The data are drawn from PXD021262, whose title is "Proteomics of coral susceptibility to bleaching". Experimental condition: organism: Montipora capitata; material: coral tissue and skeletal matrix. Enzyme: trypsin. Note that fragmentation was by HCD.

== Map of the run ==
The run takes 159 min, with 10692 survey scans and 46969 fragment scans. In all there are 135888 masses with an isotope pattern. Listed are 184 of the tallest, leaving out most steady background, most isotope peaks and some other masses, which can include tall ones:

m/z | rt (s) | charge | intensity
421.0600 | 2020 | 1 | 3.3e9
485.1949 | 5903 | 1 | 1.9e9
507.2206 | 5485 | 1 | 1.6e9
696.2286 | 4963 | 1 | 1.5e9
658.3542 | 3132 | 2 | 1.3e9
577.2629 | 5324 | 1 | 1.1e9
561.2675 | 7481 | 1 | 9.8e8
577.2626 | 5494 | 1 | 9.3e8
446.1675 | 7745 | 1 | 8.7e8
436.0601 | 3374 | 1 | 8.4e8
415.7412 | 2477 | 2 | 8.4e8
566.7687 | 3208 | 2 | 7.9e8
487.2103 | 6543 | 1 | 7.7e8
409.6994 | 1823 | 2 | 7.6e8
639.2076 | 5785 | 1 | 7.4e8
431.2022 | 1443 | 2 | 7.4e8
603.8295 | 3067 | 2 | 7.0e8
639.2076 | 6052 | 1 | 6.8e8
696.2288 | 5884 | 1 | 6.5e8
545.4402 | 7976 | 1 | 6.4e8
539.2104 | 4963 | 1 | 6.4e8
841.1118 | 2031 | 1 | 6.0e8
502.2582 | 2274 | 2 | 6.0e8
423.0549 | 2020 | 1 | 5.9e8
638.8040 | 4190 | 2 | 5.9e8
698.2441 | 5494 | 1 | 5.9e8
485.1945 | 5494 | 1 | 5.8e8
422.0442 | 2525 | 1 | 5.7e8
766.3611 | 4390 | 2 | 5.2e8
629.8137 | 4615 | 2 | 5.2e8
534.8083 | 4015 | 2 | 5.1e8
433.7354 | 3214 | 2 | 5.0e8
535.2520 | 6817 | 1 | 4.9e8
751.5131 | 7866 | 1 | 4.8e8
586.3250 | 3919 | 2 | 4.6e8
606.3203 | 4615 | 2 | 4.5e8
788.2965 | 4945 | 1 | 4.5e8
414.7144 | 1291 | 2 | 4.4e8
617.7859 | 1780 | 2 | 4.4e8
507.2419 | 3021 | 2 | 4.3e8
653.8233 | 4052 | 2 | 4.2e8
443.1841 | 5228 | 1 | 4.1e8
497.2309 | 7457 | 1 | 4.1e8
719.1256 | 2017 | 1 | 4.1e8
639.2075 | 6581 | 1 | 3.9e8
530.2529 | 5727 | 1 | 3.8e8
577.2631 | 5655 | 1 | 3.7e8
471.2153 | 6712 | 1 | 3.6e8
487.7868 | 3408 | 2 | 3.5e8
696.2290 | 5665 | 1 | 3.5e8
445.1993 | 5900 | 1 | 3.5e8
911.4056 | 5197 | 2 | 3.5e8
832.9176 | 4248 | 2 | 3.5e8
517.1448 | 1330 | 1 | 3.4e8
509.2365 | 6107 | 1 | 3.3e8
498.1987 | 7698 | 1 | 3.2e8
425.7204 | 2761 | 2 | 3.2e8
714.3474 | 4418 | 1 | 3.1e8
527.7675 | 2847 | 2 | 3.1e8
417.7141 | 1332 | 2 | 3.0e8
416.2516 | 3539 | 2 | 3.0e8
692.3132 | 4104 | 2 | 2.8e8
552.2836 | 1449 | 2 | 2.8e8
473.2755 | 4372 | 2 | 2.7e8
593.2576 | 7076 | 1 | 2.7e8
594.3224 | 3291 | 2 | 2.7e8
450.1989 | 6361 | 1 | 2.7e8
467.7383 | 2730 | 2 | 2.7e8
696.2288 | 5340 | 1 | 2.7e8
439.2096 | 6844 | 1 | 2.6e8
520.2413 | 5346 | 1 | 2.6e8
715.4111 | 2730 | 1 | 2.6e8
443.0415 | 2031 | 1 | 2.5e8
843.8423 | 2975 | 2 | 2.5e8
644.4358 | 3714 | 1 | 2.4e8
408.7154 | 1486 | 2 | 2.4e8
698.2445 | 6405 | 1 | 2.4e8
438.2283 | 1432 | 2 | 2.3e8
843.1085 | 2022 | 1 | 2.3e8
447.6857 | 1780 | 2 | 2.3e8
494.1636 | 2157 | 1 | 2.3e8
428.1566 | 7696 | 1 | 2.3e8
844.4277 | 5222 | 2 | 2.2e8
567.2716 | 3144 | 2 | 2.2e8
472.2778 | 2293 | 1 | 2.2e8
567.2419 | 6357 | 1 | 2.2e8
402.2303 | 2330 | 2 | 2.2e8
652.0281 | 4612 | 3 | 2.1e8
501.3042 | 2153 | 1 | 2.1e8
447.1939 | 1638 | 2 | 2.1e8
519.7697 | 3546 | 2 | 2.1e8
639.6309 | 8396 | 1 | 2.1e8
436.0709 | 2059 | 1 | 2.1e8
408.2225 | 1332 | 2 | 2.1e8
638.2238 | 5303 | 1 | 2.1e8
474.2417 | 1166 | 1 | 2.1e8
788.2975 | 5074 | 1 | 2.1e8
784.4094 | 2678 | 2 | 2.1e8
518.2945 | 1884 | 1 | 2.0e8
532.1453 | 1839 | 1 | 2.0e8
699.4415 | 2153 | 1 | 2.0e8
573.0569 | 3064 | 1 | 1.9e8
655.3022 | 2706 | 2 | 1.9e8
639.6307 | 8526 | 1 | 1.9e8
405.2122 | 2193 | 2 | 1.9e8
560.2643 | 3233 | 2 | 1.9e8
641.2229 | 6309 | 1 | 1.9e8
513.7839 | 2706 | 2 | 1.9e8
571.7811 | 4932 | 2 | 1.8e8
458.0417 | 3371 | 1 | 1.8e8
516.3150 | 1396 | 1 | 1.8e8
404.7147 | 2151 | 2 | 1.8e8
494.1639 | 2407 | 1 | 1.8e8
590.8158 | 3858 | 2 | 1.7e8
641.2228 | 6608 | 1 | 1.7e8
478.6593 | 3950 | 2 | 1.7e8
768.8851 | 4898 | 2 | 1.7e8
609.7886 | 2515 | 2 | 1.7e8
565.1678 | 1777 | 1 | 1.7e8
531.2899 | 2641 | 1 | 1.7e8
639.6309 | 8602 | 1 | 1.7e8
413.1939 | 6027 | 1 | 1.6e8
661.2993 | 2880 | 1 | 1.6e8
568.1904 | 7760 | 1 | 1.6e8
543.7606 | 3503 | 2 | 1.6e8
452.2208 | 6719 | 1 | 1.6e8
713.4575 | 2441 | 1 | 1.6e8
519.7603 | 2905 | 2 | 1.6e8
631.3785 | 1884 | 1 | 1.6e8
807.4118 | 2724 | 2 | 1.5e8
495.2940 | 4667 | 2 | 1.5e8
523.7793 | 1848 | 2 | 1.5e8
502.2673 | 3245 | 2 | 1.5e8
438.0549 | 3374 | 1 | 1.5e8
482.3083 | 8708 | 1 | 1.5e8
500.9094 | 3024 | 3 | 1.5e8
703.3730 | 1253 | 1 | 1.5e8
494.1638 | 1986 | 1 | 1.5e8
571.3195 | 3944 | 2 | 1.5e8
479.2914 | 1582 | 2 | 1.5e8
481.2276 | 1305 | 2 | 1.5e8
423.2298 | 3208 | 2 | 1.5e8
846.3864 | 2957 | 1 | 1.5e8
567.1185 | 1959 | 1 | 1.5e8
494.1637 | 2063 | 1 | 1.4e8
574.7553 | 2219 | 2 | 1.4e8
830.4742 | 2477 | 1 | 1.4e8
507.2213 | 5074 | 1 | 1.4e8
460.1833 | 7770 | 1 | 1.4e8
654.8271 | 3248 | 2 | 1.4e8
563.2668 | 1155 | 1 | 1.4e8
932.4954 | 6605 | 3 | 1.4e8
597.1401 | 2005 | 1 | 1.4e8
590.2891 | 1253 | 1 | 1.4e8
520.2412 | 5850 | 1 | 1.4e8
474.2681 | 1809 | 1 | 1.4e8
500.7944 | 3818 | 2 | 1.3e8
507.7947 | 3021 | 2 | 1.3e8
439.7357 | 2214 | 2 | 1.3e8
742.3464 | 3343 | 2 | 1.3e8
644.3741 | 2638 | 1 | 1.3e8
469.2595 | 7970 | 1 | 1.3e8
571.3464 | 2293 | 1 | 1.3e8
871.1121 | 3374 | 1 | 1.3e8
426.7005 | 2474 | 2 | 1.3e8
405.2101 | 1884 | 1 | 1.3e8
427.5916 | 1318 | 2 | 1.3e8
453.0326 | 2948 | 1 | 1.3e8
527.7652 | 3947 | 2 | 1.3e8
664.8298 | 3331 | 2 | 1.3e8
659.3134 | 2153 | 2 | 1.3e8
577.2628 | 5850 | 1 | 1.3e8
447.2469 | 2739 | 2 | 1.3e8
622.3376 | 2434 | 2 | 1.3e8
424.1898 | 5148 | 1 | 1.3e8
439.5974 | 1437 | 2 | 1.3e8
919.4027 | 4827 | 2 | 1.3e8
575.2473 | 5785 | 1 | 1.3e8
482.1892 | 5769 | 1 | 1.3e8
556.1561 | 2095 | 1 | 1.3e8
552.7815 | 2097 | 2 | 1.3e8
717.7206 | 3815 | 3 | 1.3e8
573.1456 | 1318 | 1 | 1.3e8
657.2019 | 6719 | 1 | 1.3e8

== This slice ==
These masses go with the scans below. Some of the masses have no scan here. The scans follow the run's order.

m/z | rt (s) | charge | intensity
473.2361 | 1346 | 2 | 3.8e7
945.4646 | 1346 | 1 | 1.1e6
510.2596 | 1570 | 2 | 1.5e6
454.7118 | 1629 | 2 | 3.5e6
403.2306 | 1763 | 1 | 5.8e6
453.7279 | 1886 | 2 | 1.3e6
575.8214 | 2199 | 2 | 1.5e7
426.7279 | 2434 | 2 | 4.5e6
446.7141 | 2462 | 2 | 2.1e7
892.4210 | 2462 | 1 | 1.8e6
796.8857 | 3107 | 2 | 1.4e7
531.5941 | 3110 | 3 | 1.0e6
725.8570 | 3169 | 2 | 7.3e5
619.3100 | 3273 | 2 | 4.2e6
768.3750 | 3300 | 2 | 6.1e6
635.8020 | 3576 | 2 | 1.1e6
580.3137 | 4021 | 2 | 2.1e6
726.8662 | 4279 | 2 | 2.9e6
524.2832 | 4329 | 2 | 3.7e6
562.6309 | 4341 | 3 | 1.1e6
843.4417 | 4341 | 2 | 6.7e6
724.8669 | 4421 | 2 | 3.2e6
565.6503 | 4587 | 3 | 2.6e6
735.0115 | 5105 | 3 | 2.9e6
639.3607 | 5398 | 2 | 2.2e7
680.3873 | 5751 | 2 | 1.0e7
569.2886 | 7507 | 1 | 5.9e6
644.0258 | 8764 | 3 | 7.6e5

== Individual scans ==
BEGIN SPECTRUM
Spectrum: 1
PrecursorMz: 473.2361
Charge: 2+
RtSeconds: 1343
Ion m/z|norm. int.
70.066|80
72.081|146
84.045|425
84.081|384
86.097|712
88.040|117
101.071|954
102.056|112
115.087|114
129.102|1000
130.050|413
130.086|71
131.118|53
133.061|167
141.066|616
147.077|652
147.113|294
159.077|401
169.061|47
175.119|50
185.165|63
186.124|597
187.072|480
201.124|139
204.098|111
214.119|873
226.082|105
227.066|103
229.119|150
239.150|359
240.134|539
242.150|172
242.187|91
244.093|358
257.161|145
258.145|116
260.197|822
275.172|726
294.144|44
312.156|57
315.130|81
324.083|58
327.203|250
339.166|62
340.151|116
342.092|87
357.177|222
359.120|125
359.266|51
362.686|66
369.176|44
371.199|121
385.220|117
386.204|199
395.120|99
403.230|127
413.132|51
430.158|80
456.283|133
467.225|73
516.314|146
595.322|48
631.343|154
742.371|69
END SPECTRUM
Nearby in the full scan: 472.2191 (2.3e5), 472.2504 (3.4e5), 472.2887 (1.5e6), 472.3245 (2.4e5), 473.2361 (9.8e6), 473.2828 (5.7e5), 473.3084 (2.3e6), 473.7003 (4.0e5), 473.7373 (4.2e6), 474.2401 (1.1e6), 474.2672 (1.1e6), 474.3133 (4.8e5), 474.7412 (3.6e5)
Matches:
- ADQDLQKQ - 0.99
Labelled peaks: 147.08 = y(1) | 275.17 = y(2) | 403.23 = y(3) | 516.31 = y(4) | 631.34 = y(5) | 187.07 = b(2) | 315.13 = b(3) | 430.16 = b(4) | 130.05 = y(1)-NH3 | 257.16 = y(2)-H2O | 258.15 = y(2)-NH3 | 385.22 = y(3)-H2O | 386.20 = y(3)-NH3 | 742.37 = y(6)-NH3 | 371.20 = y(6)-H2O++ | 169.06 = b(2)-H2O | 413.13 = b(4)-NH3 | 159.08 = a(2) | 357.18 = internal QDL | 359.12 = internal DQD | 84.05 = Q-NH3 immonium | 84.08 = K-NH3 immonium | 86.10 = L/I immonium | 88.04 = D immonium | 101.07 = Q immonium

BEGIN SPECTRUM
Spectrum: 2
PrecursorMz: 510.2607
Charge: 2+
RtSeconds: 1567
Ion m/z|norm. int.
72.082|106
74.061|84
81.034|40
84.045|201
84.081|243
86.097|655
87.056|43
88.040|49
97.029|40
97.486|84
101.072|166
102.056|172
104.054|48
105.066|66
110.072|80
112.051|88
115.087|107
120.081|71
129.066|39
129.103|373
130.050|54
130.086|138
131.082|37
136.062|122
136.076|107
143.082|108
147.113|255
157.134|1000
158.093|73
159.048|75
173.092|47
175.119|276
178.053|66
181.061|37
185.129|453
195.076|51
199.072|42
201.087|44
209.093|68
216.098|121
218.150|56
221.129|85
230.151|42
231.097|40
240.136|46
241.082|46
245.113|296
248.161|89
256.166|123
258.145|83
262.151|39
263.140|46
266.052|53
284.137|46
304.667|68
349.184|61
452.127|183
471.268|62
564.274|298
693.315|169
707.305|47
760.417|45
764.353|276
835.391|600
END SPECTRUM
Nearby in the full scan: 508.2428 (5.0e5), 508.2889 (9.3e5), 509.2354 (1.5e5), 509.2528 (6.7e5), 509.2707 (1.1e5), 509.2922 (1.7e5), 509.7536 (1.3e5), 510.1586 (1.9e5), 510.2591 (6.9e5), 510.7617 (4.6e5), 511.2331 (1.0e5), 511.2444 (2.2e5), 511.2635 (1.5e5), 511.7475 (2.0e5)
Matches:
- AIAAESQSSR - 0.99
Labelled peaks: 175.12 = y(1) | 262.15 = y(2) | 349.18 = y(3) | 564.27 = y(5) | 693.32 = y(6) | 764.35 = y(7) | 835.39 = y(8) | 185.13 = b(2) | 256.17 = b(3) | 158.09 = y(1)-NH3 | 157.13 = a(2) | 115.09 = internal AA-CO | 143.08 = internal AA | 173.09 = internal AE-CO | 201.09 = internal AE | 216.10 = internal SQ | 84.05 = E-H2O immonium | 86.10 = L/I immonium | 101.07 = Q immonium | 102.06 = E immonium

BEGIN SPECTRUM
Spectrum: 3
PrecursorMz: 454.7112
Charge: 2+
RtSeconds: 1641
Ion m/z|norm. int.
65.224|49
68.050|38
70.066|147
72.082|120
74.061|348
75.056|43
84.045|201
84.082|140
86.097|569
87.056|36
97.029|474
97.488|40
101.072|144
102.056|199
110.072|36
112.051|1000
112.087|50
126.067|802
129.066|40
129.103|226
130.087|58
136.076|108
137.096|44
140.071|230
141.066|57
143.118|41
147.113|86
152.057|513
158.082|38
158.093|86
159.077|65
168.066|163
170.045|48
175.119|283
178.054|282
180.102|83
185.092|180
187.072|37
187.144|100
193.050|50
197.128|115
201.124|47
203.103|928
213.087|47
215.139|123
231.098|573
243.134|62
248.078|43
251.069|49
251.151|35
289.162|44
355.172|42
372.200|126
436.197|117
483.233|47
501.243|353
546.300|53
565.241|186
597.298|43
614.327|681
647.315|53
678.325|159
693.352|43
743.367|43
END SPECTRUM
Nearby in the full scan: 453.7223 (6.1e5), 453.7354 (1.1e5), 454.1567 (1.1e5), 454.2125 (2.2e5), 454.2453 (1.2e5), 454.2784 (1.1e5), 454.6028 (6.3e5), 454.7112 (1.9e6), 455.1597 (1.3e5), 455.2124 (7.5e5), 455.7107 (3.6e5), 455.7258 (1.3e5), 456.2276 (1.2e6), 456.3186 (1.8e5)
Matches:
- TEIENM[Oxidation]R - 0.95
Labelled peaks: 175.12 = y(1) | 436.20 = y(3) | 565.24 = y(4) | 678.33 = y(5) | 231.10 = b(2) | 158.09 = y(1)-NH3 | 372.20 = y(3)-CH4SO | 501.24 = y(4)-CH4SO | 614.33 = y(5)-CH4SO | 743.37 = y(6)-CH4SO | 213.09 = b(2)-H2O | 74.06 = a(1) | 203.10 = a(2) | 84.05 = E-H2O immonium | 86.10 = L/I immonium | 87.06 = N immonium | 102.06 = E immonium | 112.09 = R-NH3 immonium

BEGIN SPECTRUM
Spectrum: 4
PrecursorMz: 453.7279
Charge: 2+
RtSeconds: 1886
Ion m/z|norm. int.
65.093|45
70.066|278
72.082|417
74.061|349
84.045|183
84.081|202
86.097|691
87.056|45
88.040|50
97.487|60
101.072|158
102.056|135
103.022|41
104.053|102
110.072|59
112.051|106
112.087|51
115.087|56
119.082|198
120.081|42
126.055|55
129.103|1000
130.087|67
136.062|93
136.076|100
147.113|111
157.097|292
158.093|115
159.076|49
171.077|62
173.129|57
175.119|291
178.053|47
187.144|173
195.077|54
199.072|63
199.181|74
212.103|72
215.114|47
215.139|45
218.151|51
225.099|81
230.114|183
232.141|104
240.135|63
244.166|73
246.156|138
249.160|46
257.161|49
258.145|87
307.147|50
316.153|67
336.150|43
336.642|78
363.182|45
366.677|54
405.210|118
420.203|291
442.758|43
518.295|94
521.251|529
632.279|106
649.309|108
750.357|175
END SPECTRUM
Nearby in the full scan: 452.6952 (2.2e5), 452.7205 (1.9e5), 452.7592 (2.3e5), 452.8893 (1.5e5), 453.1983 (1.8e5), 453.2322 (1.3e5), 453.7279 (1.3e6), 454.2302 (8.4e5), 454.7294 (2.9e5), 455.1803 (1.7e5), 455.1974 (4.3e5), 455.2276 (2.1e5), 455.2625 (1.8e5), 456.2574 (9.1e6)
Matches:
- GVTQTGMGR - 0.99
Labelled peaks: 175.12 = y(1) | 232.14 = y(2) | 363.18 = y(3) | 420.20 = y(4) | 521.25 = y(5) | 649.31 = y(6) | 750.36 = y(7) | 157.10 = b(2) | 258.15 = b(3) | 158.09 = y(1)-NH3 | 215.11 = y(2)-NH3 | 632.28 = y(6)-NH3 | 316.15 = y(6)-H2O++ | 366.68 = y(7)-H2O++ | 240.14 = b(3)-H2O | 129.10 = a(2) | 159.08 = internal TG | 212.10 = internal TQ-H2O | 230.11 = internal TQ | 72.08 = V immonium | 74.06 = T immonium | 84.05 = Q-NH3 immonium | 101.07 = Q immonium | 104.05 = M immonium | 112.09 = R-NH3 immonium

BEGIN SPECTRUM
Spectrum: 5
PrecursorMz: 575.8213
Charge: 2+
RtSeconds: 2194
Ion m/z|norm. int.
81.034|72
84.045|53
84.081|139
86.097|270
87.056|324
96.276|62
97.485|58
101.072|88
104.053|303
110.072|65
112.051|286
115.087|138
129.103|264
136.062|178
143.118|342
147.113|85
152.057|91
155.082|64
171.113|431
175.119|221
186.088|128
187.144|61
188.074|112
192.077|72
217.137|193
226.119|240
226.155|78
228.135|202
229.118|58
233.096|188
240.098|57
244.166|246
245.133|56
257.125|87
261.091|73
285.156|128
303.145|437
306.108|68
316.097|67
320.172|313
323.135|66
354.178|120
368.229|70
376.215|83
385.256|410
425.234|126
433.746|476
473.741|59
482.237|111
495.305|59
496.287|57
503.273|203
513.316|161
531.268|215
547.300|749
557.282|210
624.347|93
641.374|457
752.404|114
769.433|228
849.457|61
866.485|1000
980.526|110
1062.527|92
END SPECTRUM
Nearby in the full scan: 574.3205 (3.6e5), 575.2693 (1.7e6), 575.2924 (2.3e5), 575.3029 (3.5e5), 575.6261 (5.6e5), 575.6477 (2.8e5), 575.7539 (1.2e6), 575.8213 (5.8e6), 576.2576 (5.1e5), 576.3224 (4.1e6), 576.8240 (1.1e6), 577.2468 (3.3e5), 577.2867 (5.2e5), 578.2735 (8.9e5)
Matches:
- VANPQQQPLR - 0.99
Labelled peaks: 175.12 = y(1) | 385.26 = y(3) | 513.32 = y(4) | 641.37 = y(5) | 769.43 = y(6) | 866.49 = y(7) | 433.75 = y(7)++ | 980.53 = y(8) | 171.11 = b(2) | 285.16 = b(3) | 368.23 = y(3)-NH3 | 495.31 = y(4)-H2O | 496.29 = y(4)-NH3 | 624.35 = y(5)-NH3 | 752.40 = y(6)-NH3 | 849.46 = y(7)-NH3 | 425.23 = y(7)-NH3++ | 143.12 = a(2) | 186.09 = internal AN | 226.12 = internal PQ | 257.13 = internal QQ | 354.18 = internal PQQ | 482.24 = internal PQQQ | 84.05 = Q-NH3 immonium | 86.10 = L/I immonium | 87.06 = N immonium | 101.07 = Q immonium

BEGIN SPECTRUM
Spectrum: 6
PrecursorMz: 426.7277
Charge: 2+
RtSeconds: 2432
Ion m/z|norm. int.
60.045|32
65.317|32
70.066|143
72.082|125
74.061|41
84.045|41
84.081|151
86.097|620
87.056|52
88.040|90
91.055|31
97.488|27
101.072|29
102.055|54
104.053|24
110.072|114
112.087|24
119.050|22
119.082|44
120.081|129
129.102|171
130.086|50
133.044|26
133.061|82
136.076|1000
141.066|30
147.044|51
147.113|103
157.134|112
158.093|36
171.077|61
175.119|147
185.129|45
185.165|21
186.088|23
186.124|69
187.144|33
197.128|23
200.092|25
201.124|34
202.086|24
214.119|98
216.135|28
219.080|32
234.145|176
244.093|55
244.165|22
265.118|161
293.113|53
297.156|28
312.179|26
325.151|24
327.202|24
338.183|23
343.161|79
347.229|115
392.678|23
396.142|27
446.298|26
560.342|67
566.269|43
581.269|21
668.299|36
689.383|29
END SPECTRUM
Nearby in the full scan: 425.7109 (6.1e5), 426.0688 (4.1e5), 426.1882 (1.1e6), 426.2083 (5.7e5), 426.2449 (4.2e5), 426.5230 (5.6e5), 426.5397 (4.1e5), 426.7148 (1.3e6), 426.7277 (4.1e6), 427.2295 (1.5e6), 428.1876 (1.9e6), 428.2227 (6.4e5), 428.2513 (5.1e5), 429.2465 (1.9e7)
Matches:
- YENVISK - 0.99
Labelled peaks: 147.11 = y(1) | 234.15 = y(2) | 347.23 = y(3) | 446.30 = y(4) | 560.34 = y(5) | 689.38 = y(6) | 293.11 = b(2) | 129.10 = y(1)-H2O | 130.09 = y(1)-NH3 | 216.14 = y(2)-H2O | 265.12 = a(2) | 186.12 = internal NV-CO | 201.12 = internal IS | 214.12 = internal NV | 244.09 = internal EN | 325.15 = internal ENV-H2O | 327.20 = internal NVI | 343.16 = internal ENV | 60.05 = S immonium | 72.08 = V immonium | 84.05 = E-H2O immonium | 84.08 = K-NH3 immonium | 86.10 = L/I immonium | 87.06 = N immonium | 102.06 = E immonium | 136.08 = Y immonium

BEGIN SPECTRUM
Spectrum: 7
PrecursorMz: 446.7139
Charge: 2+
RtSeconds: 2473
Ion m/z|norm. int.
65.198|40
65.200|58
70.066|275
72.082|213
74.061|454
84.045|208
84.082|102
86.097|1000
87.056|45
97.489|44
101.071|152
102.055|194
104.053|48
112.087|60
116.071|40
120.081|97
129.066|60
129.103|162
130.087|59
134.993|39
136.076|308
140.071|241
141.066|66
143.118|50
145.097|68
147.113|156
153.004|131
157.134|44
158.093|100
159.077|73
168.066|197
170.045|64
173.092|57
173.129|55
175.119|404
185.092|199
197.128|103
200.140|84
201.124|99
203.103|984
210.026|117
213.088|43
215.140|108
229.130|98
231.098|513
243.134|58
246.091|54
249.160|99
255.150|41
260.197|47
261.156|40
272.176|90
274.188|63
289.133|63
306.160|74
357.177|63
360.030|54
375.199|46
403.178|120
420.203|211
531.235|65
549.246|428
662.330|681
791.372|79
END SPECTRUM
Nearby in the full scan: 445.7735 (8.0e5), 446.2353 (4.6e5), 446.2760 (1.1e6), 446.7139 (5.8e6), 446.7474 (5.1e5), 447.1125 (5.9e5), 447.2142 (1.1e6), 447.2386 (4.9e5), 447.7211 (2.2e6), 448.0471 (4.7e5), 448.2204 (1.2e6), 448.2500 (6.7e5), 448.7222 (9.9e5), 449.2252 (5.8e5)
Relative to scan 3, this peptide measures about 15.99 Da lighter. Shared peaks include scan 3's b(2) and y(1). Moved by the same mass: that scan's y(3) to 420.20, y(4) to 549.25, y(5) to 662.33.
Matches:
- TEIENMR - 0.99
Labelled peaks: 175.12 = y(1) | 306.16 = y(2) | 420.20 = y(3) | 549.25 = y(4) | 662.33 = y(5) | 791.37 = y(6) | 231.10 = b(2) | 158.09 = y(1)-NH3 | 289.13 = y(2)-NH3 | 403.18 = y(3)-NH3 | 531.24 = y(4)-H2O | 213.09 = b(2)-H2O | 74.06 = a(1) | 203.10 = a(2) | 215.14 = internal EI-CO | 243.13 = internal EI | 246.09 = internal NM | 357.18 = internal IEN | 84.05 = E-H2O immonium | 86.10 = L/I immonium | 87.06 = N immonium | 102.06 = E immonium | 104.05 = M immonium | 112.09 = R-NH3 immonium

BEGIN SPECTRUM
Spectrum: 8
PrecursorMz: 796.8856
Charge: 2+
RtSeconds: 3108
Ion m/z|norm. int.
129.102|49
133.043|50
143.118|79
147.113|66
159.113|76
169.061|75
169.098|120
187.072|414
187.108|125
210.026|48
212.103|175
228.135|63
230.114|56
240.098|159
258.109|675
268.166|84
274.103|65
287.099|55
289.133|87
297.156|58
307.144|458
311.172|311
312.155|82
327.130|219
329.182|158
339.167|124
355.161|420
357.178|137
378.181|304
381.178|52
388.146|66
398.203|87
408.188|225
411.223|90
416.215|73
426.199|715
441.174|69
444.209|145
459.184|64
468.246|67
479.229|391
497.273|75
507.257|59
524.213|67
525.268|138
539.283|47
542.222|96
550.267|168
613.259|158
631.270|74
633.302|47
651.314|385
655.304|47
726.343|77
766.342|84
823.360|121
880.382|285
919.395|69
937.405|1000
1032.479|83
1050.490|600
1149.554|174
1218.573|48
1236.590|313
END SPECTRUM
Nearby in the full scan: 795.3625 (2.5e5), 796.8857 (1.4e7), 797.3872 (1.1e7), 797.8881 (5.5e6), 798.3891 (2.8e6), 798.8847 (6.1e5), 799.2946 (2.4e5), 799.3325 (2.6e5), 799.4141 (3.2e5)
Matches:
- EGAVSVIGGGDTATAC[Carbamidomethyl]K - 0.99
Labelled peaks: 147.11 = y(1) | 307.14 = y(2) | 378.18 = y(3) | 479.23 = y(4) | 550.27 = y(5) | 651.31 = y(6) | 766.34 = y(7) | 823.36 = y(8) | 880.38 = y(9) | 937.41 = y(10) | 1050.49 = y(11) | 1149.55 = y(12) | 1236.59 = y(13) | 187.07 = b(2) | 258.11 = b(3) | 357.18 = b(4) | 444.21 = b(5) | 129.10 = y(1)-H2O | 289.13 = y(2)-H2O | 633.30 = y(6)-H2O | 919.40 = y(10)-H2O | 1032.48 = y(11)-H2O | 1218.57 = y(13)-H2O | 169.06 = b(2)-H2O | 240.10 = b(3)-H2O | 339.17 = b(4)-H2O | 426.20 = b(5)-H2O | 525.27 = b(6)-H2O | 230.11 = a(3) | 329.18 = a(4) | 416.22 = a(5) | 159.11 = internal VS-CO | 169.10 = internal VS-H2O | 187.11 = internal VS | 228.14 = internal GAV | 274.10 = internal GDT | 287.10 = internal GGGD | 133.04 = C(cam) immonium

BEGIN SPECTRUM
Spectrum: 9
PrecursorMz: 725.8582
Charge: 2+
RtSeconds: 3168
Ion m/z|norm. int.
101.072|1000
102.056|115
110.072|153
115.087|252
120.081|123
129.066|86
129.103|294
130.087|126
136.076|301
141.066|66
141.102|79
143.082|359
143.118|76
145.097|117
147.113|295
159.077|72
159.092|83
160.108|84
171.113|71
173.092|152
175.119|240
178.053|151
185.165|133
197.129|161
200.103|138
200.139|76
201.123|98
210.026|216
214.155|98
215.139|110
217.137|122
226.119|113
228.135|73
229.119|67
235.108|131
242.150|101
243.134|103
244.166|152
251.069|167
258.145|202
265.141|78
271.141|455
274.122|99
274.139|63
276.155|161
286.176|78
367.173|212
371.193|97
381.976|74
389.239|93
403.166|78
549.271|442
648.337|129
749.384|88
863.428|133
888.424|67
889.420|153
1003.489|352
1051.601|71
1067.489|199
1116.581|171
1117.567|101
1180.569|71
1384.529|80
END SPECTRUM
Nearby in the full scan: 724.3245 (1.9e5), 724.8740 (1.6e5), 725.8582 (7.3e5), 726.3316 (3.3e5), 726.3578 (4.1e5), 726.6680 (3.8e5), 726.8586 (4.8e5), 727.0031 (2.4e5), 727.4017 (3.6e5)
Matches:
- AAQLGM[Oxidation]NTVC[Carbamidomethyl]IEK - 0.99
Labelled peaks: 147.11 = y(1) | 276.16 = y(2) | 389.24 = y(3) | 549.27 = y(4) | 648.34 = y(5) | 749.38 = y(6) | 863.43 = y(7) | 1067.49 = y(9) | 1180.57 = y(10) | 143.08 = b(2) | 271.14 = b(3) | 129.10 = y(1)-H2O | 130.09 = y(1)-NH3 | 258.15 = y(2)-H2O | 1003.49 = y(9)-CH4SO | 115.09 = a(2) | 403.17 = internal C[Carbamidomethyl]IE | 101.07 = Q immonium | 102.06 = E immonium

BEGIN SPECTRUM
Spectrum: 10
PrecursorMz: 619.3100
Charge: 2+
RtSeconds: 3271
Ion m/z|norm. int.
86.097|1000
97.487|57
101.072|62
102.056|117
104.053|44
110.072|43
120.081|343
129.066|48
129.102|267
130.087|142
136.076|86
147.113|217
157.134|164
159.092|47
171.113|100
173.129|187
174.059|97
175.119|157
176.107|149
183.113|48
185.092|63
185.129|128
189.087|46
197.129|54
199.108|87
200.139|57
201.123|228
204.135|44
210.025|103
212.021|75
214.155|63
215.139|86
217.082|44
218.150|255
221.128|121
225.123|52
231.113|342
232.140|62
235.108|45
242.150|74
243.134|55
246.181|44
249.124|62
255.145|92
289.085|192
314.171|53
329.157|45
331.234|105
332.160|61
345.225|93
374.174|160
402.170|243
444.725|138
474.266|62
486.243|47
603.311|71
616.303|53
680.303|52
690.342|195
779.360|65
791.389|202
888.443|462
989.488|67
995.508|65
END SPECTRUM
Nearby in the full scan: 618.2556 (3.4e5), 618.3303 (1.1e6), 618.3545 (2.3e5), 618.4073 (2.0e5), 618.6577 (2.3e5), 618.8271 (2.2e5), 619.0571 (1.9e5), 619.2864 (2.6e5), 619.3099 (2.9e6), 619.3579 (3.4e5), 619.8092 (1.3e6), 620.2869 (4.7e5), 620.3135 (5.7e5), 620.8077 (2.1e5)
Matches:
- FTTPTSEEIGR - 0.99
Labelled peaks: 175.12 = y(1) | 232.14 = y(2) | 345.23 = y(3) | 474.27 = y(4) | 603.31 = y(5) | 690.34 = y(6) | 791.39 = y(7) | 888.44 = y(8) | 444.73 = y(8)++ | 989.49 = y(9) | 249.12 = b(2) | 486.24 = y(9)-H2O++ | 231.11 = b(2)-H2O | 332.16 = b(3)-H2O | 221.13 = a(2) | 171.11 = internal IG | 189.09 = internal TS | 199.11 = internal TP | 215.14 = internal EI-CO | 217.08 = internal SE | 225.12 = internal EI-H2O | 243.13 = internal EI | 86.10 = L/I immonium | 102.06 = E immonium | 120.08 = F immonium

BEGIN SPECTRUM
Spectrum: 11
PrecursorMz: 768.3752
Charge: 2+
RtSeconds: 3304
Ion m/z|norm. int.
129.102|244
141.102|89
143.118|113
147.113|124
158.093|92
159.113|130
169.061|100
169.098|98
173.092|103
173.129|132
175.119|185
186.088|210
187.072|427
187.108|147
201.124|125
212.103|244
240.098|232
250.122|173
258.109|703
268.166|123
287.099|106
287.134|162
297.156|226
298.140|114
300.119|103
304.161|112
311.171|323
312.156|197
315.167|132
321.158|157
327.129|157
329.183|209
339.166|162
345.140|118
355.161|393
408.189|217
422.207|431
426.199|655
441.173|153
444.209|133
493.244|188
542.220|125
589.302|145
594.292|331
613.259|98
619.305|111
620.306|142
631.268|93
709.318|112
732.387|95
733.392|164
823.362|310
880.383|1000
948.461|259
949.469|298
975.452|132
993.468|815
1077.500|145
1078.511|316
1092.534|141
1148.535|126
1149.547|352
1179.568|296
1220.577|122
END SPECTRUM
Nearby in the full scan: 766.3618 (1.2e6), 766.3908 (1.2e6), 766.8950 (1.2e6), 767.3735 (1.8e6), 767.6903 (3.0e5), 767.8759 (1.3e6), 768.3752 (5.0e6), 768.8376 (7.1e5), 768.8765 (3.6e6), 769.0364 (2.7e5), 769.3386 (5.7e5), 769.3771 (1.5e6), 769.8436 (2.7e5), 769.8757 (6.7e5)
Relative to scan 8, this peptide measures about 57.02 Da lighter. The peaks in common include scan 8's b(2), b(3), b(5) and y(1). Shifted by that mass: scan 8's y(2) to 250.12, y(3) to 321.16, y(4) to 422.21, y(5) to 493.24, y(6) to 594.29.
Matches:
- EGAVSVIGGGDTATACK - 0.99
Labelled peaks: 147.11 = y(1) | 250.12 = y(2) | 321.16 = y(3) | 422.21 = y(4) | 493.24 = y(5) | 594.29 = y(6) | 709.32 = y(7) | 823.36 = y(9) | 880.38 = y(10) | 993.47 = y(11) | 1092.53 = y(12) | 1179.57 = y(13) | 187.07 = b(2) | 258.11 = b(3) | 444.21 = b(5) | 129.10 = y(1)-H2O | 975.45 = y(11)-H2O | 169.06 = b(2)-H2O | 240.10 = b(3)-H2O | 339.17 = b(4)-H2O | 426.20 = b(5)-H2O | 159.11 = internal VS-CO | 169.10 = internal VS-H2O | 173.09 = internal TA | 187.11 = internal VS | 287.10 = internal GGGD | 315.17 = internal GAVS | 345.14 = internal GDTA

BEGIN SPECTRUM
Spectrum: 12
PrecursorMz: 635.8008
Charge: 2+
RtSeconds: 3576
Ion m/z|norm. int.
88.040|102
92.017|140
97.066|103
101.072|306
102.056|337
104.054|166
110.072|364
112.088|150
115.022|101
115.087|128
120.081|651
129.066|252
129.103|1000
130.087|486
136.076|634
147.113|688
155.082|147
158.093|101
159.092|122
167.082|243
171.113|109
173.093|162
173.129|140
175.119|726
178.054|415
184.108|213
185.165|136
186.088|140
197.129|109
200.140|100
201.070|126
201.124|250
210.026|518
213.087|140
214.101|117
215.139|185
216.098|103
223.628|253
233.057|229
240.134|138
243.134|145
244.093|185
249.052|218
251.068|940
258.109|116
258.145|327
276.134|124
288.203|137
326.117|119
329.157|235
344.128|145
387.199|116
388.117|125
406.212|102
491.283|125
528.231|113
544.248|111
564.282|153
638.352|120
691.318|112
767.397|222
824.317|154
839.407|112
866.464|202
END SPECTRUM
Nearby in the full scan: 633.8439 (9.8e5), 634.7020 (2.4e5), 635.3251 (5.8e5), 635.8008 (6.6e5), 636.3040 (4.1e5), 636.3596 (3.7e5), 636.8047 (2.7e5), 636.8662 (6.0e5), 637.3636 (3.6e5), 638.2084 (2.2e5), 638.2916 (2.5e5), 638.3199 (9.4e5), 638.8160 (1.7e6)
Matches:
- AGEM[Oxidation]VEFSSGLK - 0.85
Labelled peaks: 147.11 = y(1) | 491.28 = y(5) | 638.35 = y(6) | 767.40 = y(7) | 866.46 = y(8) | 129.07 = b(2) | 258.11 = b(3) | 129.10 = y(1)-H2O | 130.09 = y(1)-NH3 | 101.07 = a(2) | 240.13 = internal SGL-H2O | 258.15 = internal SGL | 102.06 = E immonium | 104.05 = M immonium | 120.08 = F immonium

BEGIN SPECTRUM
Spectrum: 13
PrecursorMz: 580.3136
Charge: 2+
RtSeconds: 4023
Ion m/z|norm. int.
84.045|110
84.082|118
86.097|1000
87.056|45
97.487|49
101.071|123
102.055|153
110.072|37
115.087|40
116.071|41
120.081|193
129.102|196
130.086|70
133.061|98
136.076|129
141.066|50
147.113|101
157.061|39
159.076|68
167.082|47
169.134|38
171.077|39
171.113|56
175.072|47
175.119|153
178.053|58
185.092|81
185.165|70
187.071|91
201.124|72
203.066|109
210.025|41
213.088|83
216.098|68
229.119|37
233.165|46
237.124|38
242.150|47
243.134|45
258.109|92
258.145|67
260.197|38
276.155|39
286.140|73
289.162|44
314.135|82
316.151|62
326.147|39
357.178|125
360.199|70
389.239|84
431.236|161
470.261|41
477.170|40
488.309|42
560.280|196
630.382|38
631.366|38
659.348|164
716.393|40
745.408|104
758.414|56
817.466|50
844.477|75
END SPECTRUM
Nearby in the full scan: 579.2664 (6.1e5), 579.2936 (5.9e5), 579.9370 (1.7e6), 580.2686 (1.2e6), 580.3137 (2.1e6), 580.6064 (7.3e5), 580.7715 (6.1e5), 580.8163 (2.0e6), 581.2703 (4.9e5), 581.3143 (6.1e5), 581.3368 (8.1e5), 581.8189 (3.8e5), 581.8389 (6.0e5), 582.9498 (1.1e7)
Matches:
- SDIVDAAVLEK - 0.99
Labelled peaks: 147.11 = y(1) | 276.16 = y(2) | 389.24 = y(3) | 488.31 = y(4) | 630.38 = y(6) | 745.41 = y(7) | 844.48 = y(8) | 203.07 = b(2) | 316.15 = b(3) | 129.10 = y(1)-H2O | 130.09 = y(1)-NH3 | 258.15 = y(2)-H2O | 175.07 = a(2) | 242.15 = internal AAV | 258.11 = internal DAA | 286.14 = internal VDA | 357.18 = internal VDAA | 84.05 = E-H2O immonium | 84.08 = K-NH3 immonium | 86.10 = L/I immonium | 102.06 = E immonium

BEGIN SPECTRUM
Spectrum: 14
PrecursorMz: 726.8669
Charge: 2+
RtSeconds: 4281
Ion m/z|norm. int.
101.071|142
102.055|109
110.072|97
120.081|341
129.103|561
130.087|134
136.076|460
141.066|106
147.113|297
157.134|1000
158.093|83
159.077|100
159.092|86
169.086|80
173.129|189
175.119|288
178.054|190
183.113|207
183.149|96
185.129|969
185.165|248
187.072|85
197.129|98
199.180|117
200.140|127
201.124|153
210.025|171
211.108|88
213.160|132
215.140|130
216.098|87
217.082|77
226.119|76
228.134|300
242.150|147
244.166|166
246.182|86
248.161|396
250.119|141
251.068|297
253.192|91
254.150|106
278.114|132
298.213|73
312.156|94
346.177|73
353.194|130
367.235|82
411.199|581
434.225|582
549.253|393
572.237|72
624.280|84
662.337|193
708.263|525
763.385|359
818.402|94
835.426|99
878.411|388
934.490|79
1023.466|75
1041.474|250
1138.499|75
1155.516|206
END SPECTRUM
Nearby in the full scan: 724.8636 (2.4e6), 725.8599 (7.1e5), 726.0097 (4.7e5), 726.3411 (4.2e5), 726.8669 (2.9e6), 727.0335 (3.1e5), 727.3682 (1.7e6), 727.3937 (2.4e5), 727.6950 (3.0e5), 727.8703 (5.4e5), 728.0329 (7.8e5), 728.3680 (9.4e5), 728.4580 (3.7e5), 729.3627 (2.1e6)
Matches:
- ALLNYDTLDGETK - 0.99
Labelled peaks: 147.11 = y(1) | 248.16 = y(2) | 434.23 = y(4) | 549.25 = y(5) | 662.34 = y(6) | 763.39 = y(7) | 878.41 = y(8) | 1041.47 = y(9) | 1155.52 = y(10) | 185.13 = b(2) | 298.21 = b(3) | 129.10 = y(1)-H2O | 130.09 = y(1)-NH3 | 1023.47 = y(9)-H2O | 1138.50 = y(10)-NH3 | 157.13 = a(2) | 159.08 = internal GE-CO | 187.07 = internal GE | 197.13 = internal TL-H2O | 200.14 = internal LN-CO | 215.14 = internal TL | 217.08 = internal DT | 228.13 = internal LN | 250.12 = internal NY-CO | 278.11 = internal NY | 102.06 = E immonium | 136.08 = Y immonium

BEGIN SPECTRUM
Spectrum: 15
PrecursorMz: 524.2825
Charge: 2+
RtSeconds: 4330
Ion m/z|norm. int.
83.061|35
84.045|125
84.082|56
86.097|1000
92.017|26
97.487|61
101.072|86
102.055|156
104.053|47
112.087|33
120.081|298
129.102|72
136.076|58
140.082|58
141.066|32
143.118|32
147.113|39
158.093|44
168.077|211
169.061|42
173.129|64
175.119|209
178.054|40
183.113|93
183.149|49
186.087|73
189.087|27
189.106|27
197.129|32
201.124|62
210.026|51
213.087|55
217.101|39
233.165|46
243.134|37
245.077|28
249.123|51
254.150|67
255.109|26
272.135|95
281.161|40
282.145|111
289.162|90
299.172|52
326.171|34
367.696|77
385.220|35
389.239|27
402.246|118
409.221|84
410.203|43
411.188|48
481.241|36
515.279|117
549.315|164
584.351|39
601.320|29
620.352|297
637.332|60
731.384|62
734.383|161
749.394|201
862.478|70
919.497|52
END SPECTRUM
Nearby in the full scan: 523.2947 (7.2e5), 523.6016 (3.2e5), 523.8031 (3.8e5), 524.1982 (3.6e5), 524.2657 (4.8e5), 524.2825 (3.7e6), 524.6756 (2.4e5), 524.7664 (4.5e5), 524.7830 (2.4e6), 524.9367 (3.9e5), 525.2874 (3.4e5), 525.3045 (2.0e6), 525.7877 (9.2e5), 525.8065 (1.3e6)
Matches:
- QGLEAFINR - 0.99
Labelled peaks: 175.12 = y(1) | 289.16 = y(2) | 402.25 = y(3) | 549.32 = y(4) | 620.35 = y(5) | 749.39 = y(6) | 862.48 = y(7) | 919.50 = y(8) | 186.09 = b(2) | 299.17 = b(3) | 272.14 = y(2)-NH3 | 385.22 = y(3)-NH3 | 731.38 = y(6)-H2O | 168.08 = b(2)-H2O | 169.06 = b(2)-NH3 | 281.16 = b(3)-H2O | 282.15 = b(3)-NH3 | 410.20 = b(4)-H2O | 411.19 = b(4)-NH3 | 481.24 = b(5)-H2O | 101.07 = a(1) | 158.09 = a(2) | 515.28 = p-H2O++ | 243.13 = internal LE | 84.05 = E-H2O immonium | 86.10 = L/I immonium | 102.06 = E immonium | 112.09 = R-NH3 immonium | 120.08 = F immonium

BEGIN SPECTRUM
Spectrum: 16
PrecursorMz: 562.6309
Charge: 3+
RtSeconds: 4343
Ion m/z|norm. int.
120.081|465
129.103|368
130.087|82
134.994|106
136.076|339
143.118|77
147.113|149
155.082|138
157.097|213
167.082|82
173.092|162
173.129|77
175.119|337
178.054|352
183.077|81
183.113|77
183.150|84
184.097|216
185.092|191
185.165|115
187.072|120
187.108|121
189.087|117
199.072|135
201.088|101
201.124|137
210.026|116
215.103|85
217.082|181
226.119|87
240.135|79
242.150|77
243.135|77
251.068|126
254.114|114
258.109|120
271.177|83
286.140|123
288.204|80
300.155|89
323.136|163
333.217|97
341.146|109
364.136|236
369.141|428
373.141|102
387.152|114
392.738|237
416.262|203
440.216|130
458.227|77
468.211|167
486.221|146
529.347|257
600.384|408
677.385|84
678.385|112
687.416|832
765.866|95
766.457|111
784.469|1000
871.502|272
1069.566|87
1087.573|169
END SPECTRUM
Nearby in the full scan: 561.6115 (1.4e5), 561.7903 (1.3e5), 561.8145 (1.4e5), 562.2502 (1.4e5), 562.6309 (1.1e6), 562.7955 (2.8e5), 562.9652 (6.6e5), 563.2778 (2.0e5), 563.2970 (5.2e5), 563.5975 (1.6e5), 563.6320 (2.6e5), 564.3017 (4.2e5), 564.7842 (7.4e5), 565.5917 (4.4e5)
Matches:
- EAADVISESPSALQLR - 0.99
Labelled peaks: 175.12 = y(1) | 288.20 = y(2) | 416.26 = y(3) | 529.35 = y(4) | 600.38 = y(5) | 687.42 = y(6) | 784.47 = y(7) | 392.74 = y(7)++ | 871.50 = y(8) | 1087.57 = y(10) | 201.09 = b(2) | 387.15 = b(4) | 486.22 = b(5) | 271.18 = y(2)-NH3 | 766.46 = y(7)-H2O | 1069.57 = y(10)-H2O | 183.08 = b(2)-H2O | 254.11 = b(3)-H2O | 369.14 = b(4)-H2O | 468.21 = b(5)-H2O | 173.09 = a(2) | 458.23 = a(5) | 157.10 = internal SP-CO | 167.08 = internal SP-H2O | 173.13 = internal IS-CO | 183.11 = internal IS-H2O | 185.09 = internal SP | 187.07 = internal AD | 187.11 = internal DV-CO | 189.09 = internal SE-CO | 199.07 = internal SE-H2O | 201.12 = internal IS | 215.10 = internal DV | 217.08 = internal SE | 242.15 = internal LQ | 258.11 = internal AAD | 286.14 = internal ADV

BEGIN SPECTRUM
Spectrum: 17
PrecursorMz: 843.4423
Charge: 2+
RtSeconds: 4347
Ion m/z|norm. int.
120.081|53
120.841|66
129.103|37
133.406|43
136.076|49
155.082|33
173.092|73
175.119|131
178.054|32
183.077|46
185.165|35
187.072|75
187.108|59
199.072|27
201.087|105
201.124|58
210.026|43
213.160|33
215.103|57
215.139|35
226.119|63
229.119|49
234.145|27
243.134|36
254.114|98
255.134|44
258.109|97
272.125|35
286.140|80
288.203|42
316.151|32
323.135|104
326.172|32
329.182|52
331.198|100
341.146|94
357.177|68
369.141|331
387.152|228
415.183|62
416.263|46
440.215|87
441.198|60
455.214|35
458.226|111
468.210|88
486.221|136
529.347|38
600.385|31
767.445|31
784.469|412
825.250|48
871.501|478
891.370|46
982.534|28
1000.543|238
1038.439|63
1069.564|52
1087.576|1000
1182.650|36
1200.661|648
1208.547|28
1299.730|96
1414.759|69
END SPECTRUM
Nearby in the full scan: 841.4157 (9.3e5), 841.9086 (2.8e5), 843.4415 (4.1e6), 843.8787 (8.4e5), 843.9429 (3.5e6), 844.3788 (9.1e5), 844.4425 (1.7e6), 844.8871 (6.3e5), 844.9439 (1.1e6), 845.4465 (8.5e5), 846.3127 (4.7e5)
The same neutral mass as scan 16, in a different charge state and at about the same time. The peaks in common include scan 16's y(1), y(2), y(3), y(4), y(5), y(7), y(8) and y(10).
Matches:
- EAADVISESPSALQLR - 0.99
Labelled peaks: 175.12 = y(1) | 288.20 = y(2) | 416.26 = y(3) | 529.35 = y(4) | 600.39 = y(5) | 784.47 = y(7) | 871.50 = y(8) | 1000.54 = y(9) | 1087.58 = y(10) | 1200.66 = y(11) | 1299.73 = y(12) | 1414.76 = y(13) | 201.09 = b(2) | 272.13 = b(3) | 387.15 = b(4) | 486.22 = b(5) | 767.45 = y(7)-NH3 | 982.53 = y(9)-H2O | 1069.56 = y(10)-H2O | 1182.65 = y(11)-H2O | 183.08 = b(2)-H2O | 254.11 = b(3)-H2O | 369.14 = b(4)-H2O | 468.21 = b(5)-H2O | 173.09 = a(2) | 458.23 = a(5) | 185.17 = internal VI-CO | 187.07 = internal AD | 187.11 = internal DV-CO | 201.12 = internal IS | 213.16 = internal VI | 215.10 = internal DV | 258.11 = internal AAD | 286.14 = internal ADV | 357.18 = internal AADV

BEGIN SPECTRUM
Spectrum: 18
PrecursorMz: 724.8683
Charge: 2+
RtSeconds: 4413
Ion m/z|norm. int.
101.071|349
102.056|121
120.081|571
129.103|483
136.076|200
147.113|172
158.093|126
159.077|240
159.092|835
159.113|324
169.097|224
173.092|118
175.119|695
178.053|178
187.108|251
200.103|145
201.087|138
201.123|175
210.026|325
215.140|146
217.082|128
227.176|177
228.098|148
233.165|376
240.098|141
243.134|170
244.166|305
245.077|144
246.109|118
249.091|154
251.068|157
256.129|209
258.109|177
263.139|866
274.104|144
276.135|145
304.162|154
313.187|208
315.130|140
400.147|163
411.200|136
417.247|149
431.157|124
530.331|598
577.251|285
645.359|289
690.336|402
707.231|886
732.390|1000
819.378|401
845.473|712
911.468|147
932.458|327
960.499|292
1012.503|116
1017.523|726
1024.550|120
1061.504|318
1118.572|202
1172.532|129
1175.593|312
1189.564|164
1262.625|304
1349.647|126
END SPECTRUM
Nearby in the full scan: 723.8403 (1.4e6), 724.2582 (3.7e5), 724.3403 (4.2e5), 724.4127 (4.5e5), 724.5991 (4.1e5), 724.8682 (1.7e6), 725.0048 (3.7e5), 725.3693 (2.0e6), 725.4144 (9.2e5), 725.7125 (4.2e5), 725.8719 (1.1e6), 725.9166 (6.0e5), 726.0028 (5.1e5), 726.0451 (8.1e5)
Matches: no peptide assigned

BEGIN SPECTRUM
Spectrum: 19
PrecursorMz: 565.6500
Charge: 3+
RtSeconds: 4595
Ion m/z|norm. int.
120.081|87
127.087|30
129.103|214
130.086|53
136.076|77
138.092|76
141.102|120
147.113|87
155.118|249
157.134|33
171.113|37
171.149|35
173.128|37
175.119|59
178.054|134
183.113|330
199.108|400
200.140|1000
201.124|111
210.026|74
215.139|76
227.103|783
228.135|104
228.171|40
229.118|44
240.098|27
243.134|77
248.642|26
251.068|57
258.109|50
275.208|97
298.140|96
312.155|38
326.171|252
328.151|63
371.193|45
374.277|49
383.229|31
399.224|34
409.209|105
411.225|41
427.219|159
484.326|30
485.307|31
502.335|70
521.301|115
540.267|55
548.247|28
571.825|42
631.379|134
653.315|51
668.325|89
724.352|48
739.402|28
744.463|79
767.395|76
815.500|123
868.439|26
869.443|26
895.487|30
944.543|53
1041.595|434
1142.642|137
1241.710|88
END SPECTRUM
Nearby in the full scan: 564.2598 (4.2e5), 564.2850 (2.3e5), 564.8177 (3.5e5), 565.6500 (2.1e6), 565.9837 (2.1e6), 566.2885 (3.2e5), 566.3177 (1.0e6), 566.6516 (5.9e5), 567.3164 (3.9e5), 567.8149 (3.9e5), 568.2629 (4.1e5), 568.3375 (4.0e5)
Matches:
- NLPEVTPEALEQVKK - 0.99
Labelled peaks: 147.11 = y(1) | 275.21 = y(2) | 374.28 = y(3) | 502.34 = y(4) | 631.38 = y(5) | 744.46 = y(6) | 815.50 = y(7) | 944.54 = y(8) | 1041.60 = y(9) | 521.30 = y(9)++ | 1142.64 = y(10) | 571.83 = y(10)++ | 1241.71 = y(11) | 228.14 = b(2) | 129.10 = y(1)-H2O | 130.09 = y(1)-NH3 | 484.33 = y(4)-H2O | 485.31 = y(4)-NH3 | 200.14 = a(2) | 298.14 = internal PEA | 326.17 = internal PEV | 328.15 = internal TPE | 371.19 = internal LEQ | 411.23 = internal PEAL | 427.22 = internal PEVT | 540.27 = internal PEALE | 653.32 = internal PEVTPE | 668.33 = internal PEALEQ

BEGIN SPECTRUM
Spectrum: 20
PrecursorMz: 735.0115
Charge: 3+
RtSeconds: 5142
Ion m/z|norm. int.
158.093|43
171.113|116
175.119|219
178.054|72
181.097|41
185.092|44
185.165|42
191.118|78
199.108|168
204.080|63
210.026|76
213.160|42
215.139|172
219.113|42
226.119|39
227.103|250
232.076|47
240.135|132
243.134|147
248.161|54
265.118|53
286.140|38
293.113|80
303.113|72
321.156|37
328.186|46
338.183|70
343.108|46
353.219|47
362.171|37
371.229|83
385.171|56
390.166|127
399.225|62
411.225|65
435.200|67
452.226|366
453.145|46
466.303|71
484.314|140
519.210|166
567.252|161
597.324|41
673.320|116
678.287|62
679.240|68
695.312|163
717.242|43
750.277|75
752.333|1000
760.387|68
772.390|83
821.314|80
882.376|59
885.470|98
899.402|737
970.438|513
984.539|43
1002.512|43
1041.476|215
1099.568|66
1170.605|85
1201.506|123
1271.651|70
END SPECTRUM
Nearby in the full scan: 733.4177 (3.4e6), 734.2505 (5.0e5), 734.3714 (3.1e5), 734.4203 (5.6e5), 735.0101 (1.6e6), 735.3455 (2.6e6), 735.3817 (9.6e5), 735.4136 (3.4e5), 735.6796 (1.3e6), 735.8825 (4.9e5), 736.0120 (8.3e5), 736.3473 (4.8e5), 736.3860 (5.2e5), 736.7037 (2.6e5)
Matches:
- IEKLPEYEC[Carbamidomethyl]AAFGQDNYR - 0.99
Labelled peaks: 175.12 = y(1) | 338.18 = y(2) | 452.23 = y(3) | 567.25 = y(4) | 695.31 = y(5) | 752.33 = y(6) | 899.40 = y(7) | 970.44 = y(8) | 1041.48 = y(9) | 1201.51 = y(10) | 243.13 = b(2) | 371.23 = b(3) | 484.31 = b(4) | 1002.51 = b(8) | 158.09 = y(1)-NH3 | 321.16 = y(2)-NH3 | 435.20 = y(3)-NH3 | 678.29 = y(5)-NH3 | 882.38 = y(7)-NH3 | 353.22 = b(3)-H2O | 466.30 = b(4)-H2O | 215.14 = a(2) | 191.12 = internal AF-CO | 199.11 = internal PE-CO | 204.08 = internal C[Carbamidomethyl]A-CO | 219.11 = internal AF | 227.10 = internal PE | 232.08 = internal C[Carbamidomethyl]A | 265.12 = internal EY-CO | 293.11 = internal EY | 303.11 = internal C[Carbamidomethyl]AA | 390.17 = internal PEY | 453.15 = internal YEC[Carbamidomethyl] | 519.21 = internal PEYE | 679.24 = internal PEYEC[Carbamidomethyl] | 750.28 = internal PEYEC[Carbamidomethyl]A

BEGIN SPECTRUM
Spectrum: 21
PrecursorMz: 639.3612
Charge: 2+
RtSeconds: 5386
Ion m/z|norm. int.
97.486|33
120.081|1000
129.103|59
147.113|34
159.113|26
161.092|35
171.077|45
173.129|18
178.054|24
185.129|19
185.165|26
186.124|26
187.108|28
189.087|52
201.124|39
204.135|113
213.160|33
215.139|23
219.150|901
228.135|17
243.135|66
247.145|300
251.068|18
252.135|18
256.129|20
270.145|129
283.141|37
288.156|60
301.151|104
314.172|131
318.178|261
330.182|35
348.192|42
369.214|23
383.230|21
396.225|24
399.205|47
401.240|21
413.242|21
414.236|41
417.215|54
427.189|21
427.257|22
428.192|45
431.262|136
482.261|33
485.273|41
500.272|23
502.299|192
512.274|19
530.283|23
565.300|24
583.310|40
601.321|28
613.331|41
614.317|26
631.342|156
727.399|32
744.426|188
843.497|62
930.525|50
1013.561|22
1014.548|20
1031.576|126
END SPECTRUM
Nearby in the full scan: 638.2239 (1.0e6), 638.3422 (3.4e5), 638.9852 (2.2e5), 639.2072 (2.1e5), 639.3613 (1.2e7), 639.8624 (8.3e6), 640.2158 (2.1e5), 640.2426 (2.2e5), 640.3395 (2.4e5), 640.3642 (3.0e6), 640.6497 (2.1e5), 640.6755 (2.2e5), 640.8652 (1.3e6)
Matches: no reliable match

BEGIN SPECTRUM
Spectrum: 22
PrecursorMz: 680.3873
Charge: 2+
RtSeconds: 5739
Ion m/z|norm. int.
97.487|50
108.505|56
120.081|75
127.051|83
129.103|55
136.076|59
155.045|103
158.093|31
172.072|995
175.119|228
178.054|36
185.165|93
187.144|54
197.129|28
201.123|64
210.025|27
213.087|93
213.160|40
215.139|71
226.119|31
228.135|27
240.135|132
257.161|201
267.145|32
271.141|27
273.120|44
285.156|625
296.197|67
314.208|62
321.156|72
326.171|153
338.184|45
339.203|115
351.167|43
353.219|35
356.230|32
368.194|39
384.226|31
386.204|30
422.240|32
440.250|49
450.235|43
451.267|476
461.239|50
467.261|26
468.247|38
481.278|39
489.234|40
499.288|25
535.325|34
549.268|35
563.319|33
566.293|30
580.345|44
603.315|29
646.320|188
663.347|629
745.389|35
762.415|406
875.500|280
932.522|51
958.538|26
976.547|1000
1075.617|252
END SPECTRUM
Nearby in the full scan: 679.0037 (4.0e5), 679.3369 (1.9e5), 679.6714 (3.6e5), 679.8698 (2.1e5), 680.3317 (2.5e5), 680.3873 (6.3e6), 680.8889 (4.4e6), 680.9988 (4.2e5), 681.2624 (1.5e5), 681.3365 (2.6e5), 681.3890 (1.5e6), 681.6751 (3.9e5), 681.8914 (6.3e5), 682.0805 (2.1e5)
Matches:
- GNLVTLVPDLYR - 0.99
Labelled peaks: 175.12 = y(1) | 338.18 = y(2) | 451.27 = y(3) | 566.29 = y(4) | 663.35 = y(5) | 762.42 = y(6) | 875.50 = y(7) | 976.55 = y(8) | 1075.62 = y(9) | 172.07 = b(2) | 285.16 = b(3) | 384.23 = b(4) | 158.09 = y(1)-NH3 | 321.16 = y(2)-NH3 | 549.27 = y(4)-NH3 | 646.32 = y(5)-NH3 | 745.39 = y(6)-NH3 | 958.54 = y(8)-H2O | 155.05 = b(2)-NH3 | 267.15 = b(3)-H2O | 467.26 = b(5)-H2O | 468.25 = b(5)-NH3 | 580.35 = b(6)-H2O | 257.16 = a(3) | 356.23 = a(4) | 185.17 = internal LV-CO | 187.14 = internal TL-CO | 197.13 = internal VP | 201.12 = internal VT | 213.09 = internal PD | 213.16 = internal LV | 215.14 = internal TL | 228.14 = internal NL | 296.20 = internal LVT-H2O | 314.21 = internal LVT | 326.17 = internal PDL | 489.23 = internal PDLY | 136.08 = Y immonium

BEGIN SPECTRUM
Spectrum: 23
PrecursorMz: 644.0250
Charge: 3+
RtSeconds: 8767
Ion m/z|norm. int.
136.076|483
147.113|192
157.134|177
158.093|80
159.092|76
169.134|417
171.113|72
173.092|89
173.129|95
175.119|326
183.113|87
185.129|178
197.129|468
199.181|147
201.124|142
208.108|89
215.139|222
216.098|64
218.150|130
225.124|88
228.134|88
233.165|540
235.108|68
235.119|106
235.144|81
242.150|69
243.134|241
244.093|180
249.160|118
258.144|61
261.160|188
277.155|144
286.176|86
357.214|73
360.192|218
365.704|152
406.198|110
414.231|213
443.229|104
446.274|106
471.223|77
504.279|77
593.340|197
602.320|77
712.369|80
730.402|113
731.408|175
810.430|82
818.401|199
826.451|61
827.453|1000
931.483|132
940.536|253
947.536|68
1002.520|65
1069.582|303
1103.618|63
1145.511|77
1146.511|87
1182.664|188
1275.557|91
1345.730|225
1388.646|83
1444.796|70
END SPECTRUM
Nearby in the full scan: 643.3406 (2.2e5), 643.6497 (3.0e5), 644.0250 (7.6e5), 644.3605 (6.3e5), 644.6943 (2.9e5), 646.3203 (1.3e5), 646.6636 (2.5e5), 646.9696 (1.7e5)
Matches:
- FLQPVYLELPHFSALR - 0.99
Labelled peaks: 175.12 = y(1) | 446.27 = y(4) | 593.34 = y(5) | 730.40 = y(6) | 365.70 = y(6)++ | 827.45 = y(7) | 414.23 = y(7)++ | 940.54 = y(8) | 1069.58 = y(9) | 1182.66 = y(10) | 1345.73 = y(11) | 1444.80 = y(12) | 261.16 = b(2) | 1103.62 = b(9) | 158.09 = y(1)-NH3 | 810.43 = y(7)-NH3 | 826.45 = y(14)-H2O++ | 233.17 = a(2) | 157.13 = internal AL-CO | 169.13 = internal PV-CO | 185.13 = internal AL | 197.13 = internal PV | 215.14 = internal LE-CO | 225.12 = internal LE-H2O | 235.11 = internal FS | 235.12 = internal PH | 242.15 = internal LQ | 243.13 = internal LE | 249.16 = internal YL-CO | 277.16 = internal YL | 360.19 = internal PVY | 406.20 = internal YLE | 602.32 = internal PVYLE | 136.08 = Y immonium

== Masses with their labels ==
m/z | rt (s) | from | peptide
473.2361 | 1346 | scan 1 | ADQDLQKQ
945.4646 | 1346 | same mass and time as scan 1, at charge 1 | ADQDLQKQ
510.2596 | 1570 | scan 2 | AIAAESQSSR
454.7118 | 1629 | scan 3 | TEIENM[Oxidation]R
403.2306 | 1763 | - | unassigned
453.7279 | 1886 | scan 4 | GVTQTGMGR
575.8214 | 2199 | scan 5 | VANPQQQPLR
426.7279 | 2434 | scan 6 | YENVISK
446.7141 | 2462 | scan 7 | TEIENMR
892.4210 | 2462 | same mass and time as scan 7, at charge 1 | TEIENMR
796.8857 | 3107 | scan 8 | EGAVSVIGGGDTATAC[Carbamidomethyl]K
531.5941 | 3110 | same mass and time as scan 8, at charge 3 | EGAVSVIGGGDTATAC[Carbamidomethyl]K
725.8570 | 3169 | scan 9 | AAQLGM[Oxidation]NTVC[Carbamidomethyl]IEK
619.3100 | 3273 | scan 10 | FTTPTSEEIGR
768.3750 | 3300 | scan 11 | EGAVSVIGGGDTATACK
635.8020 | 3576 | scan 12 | AGEM[Oxidation]VEFSSGLK
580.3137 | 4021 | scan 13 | SDIVDAAVLEK
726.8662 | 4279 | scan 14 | ALLNYDTLDGETK
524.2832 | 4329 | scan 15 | QGLEAFINR
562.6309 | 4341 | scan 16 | EAADVISESPSALQLR
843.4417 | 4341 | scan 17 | EAADVISESPSALQLR
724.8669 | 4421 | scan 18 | unassigned
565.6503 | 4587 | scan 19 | NLPEVTPEALEQVKK
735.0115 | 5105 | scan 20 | IEKLPEYEC[Carbamidomethyl]AAFGQDNYR
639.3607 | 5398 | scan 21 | unassigned
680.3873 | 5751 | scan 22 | GNLVTLVPDLYR
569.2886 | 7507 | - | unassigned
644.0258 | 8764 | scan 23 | FLQPVYLELPHFSALR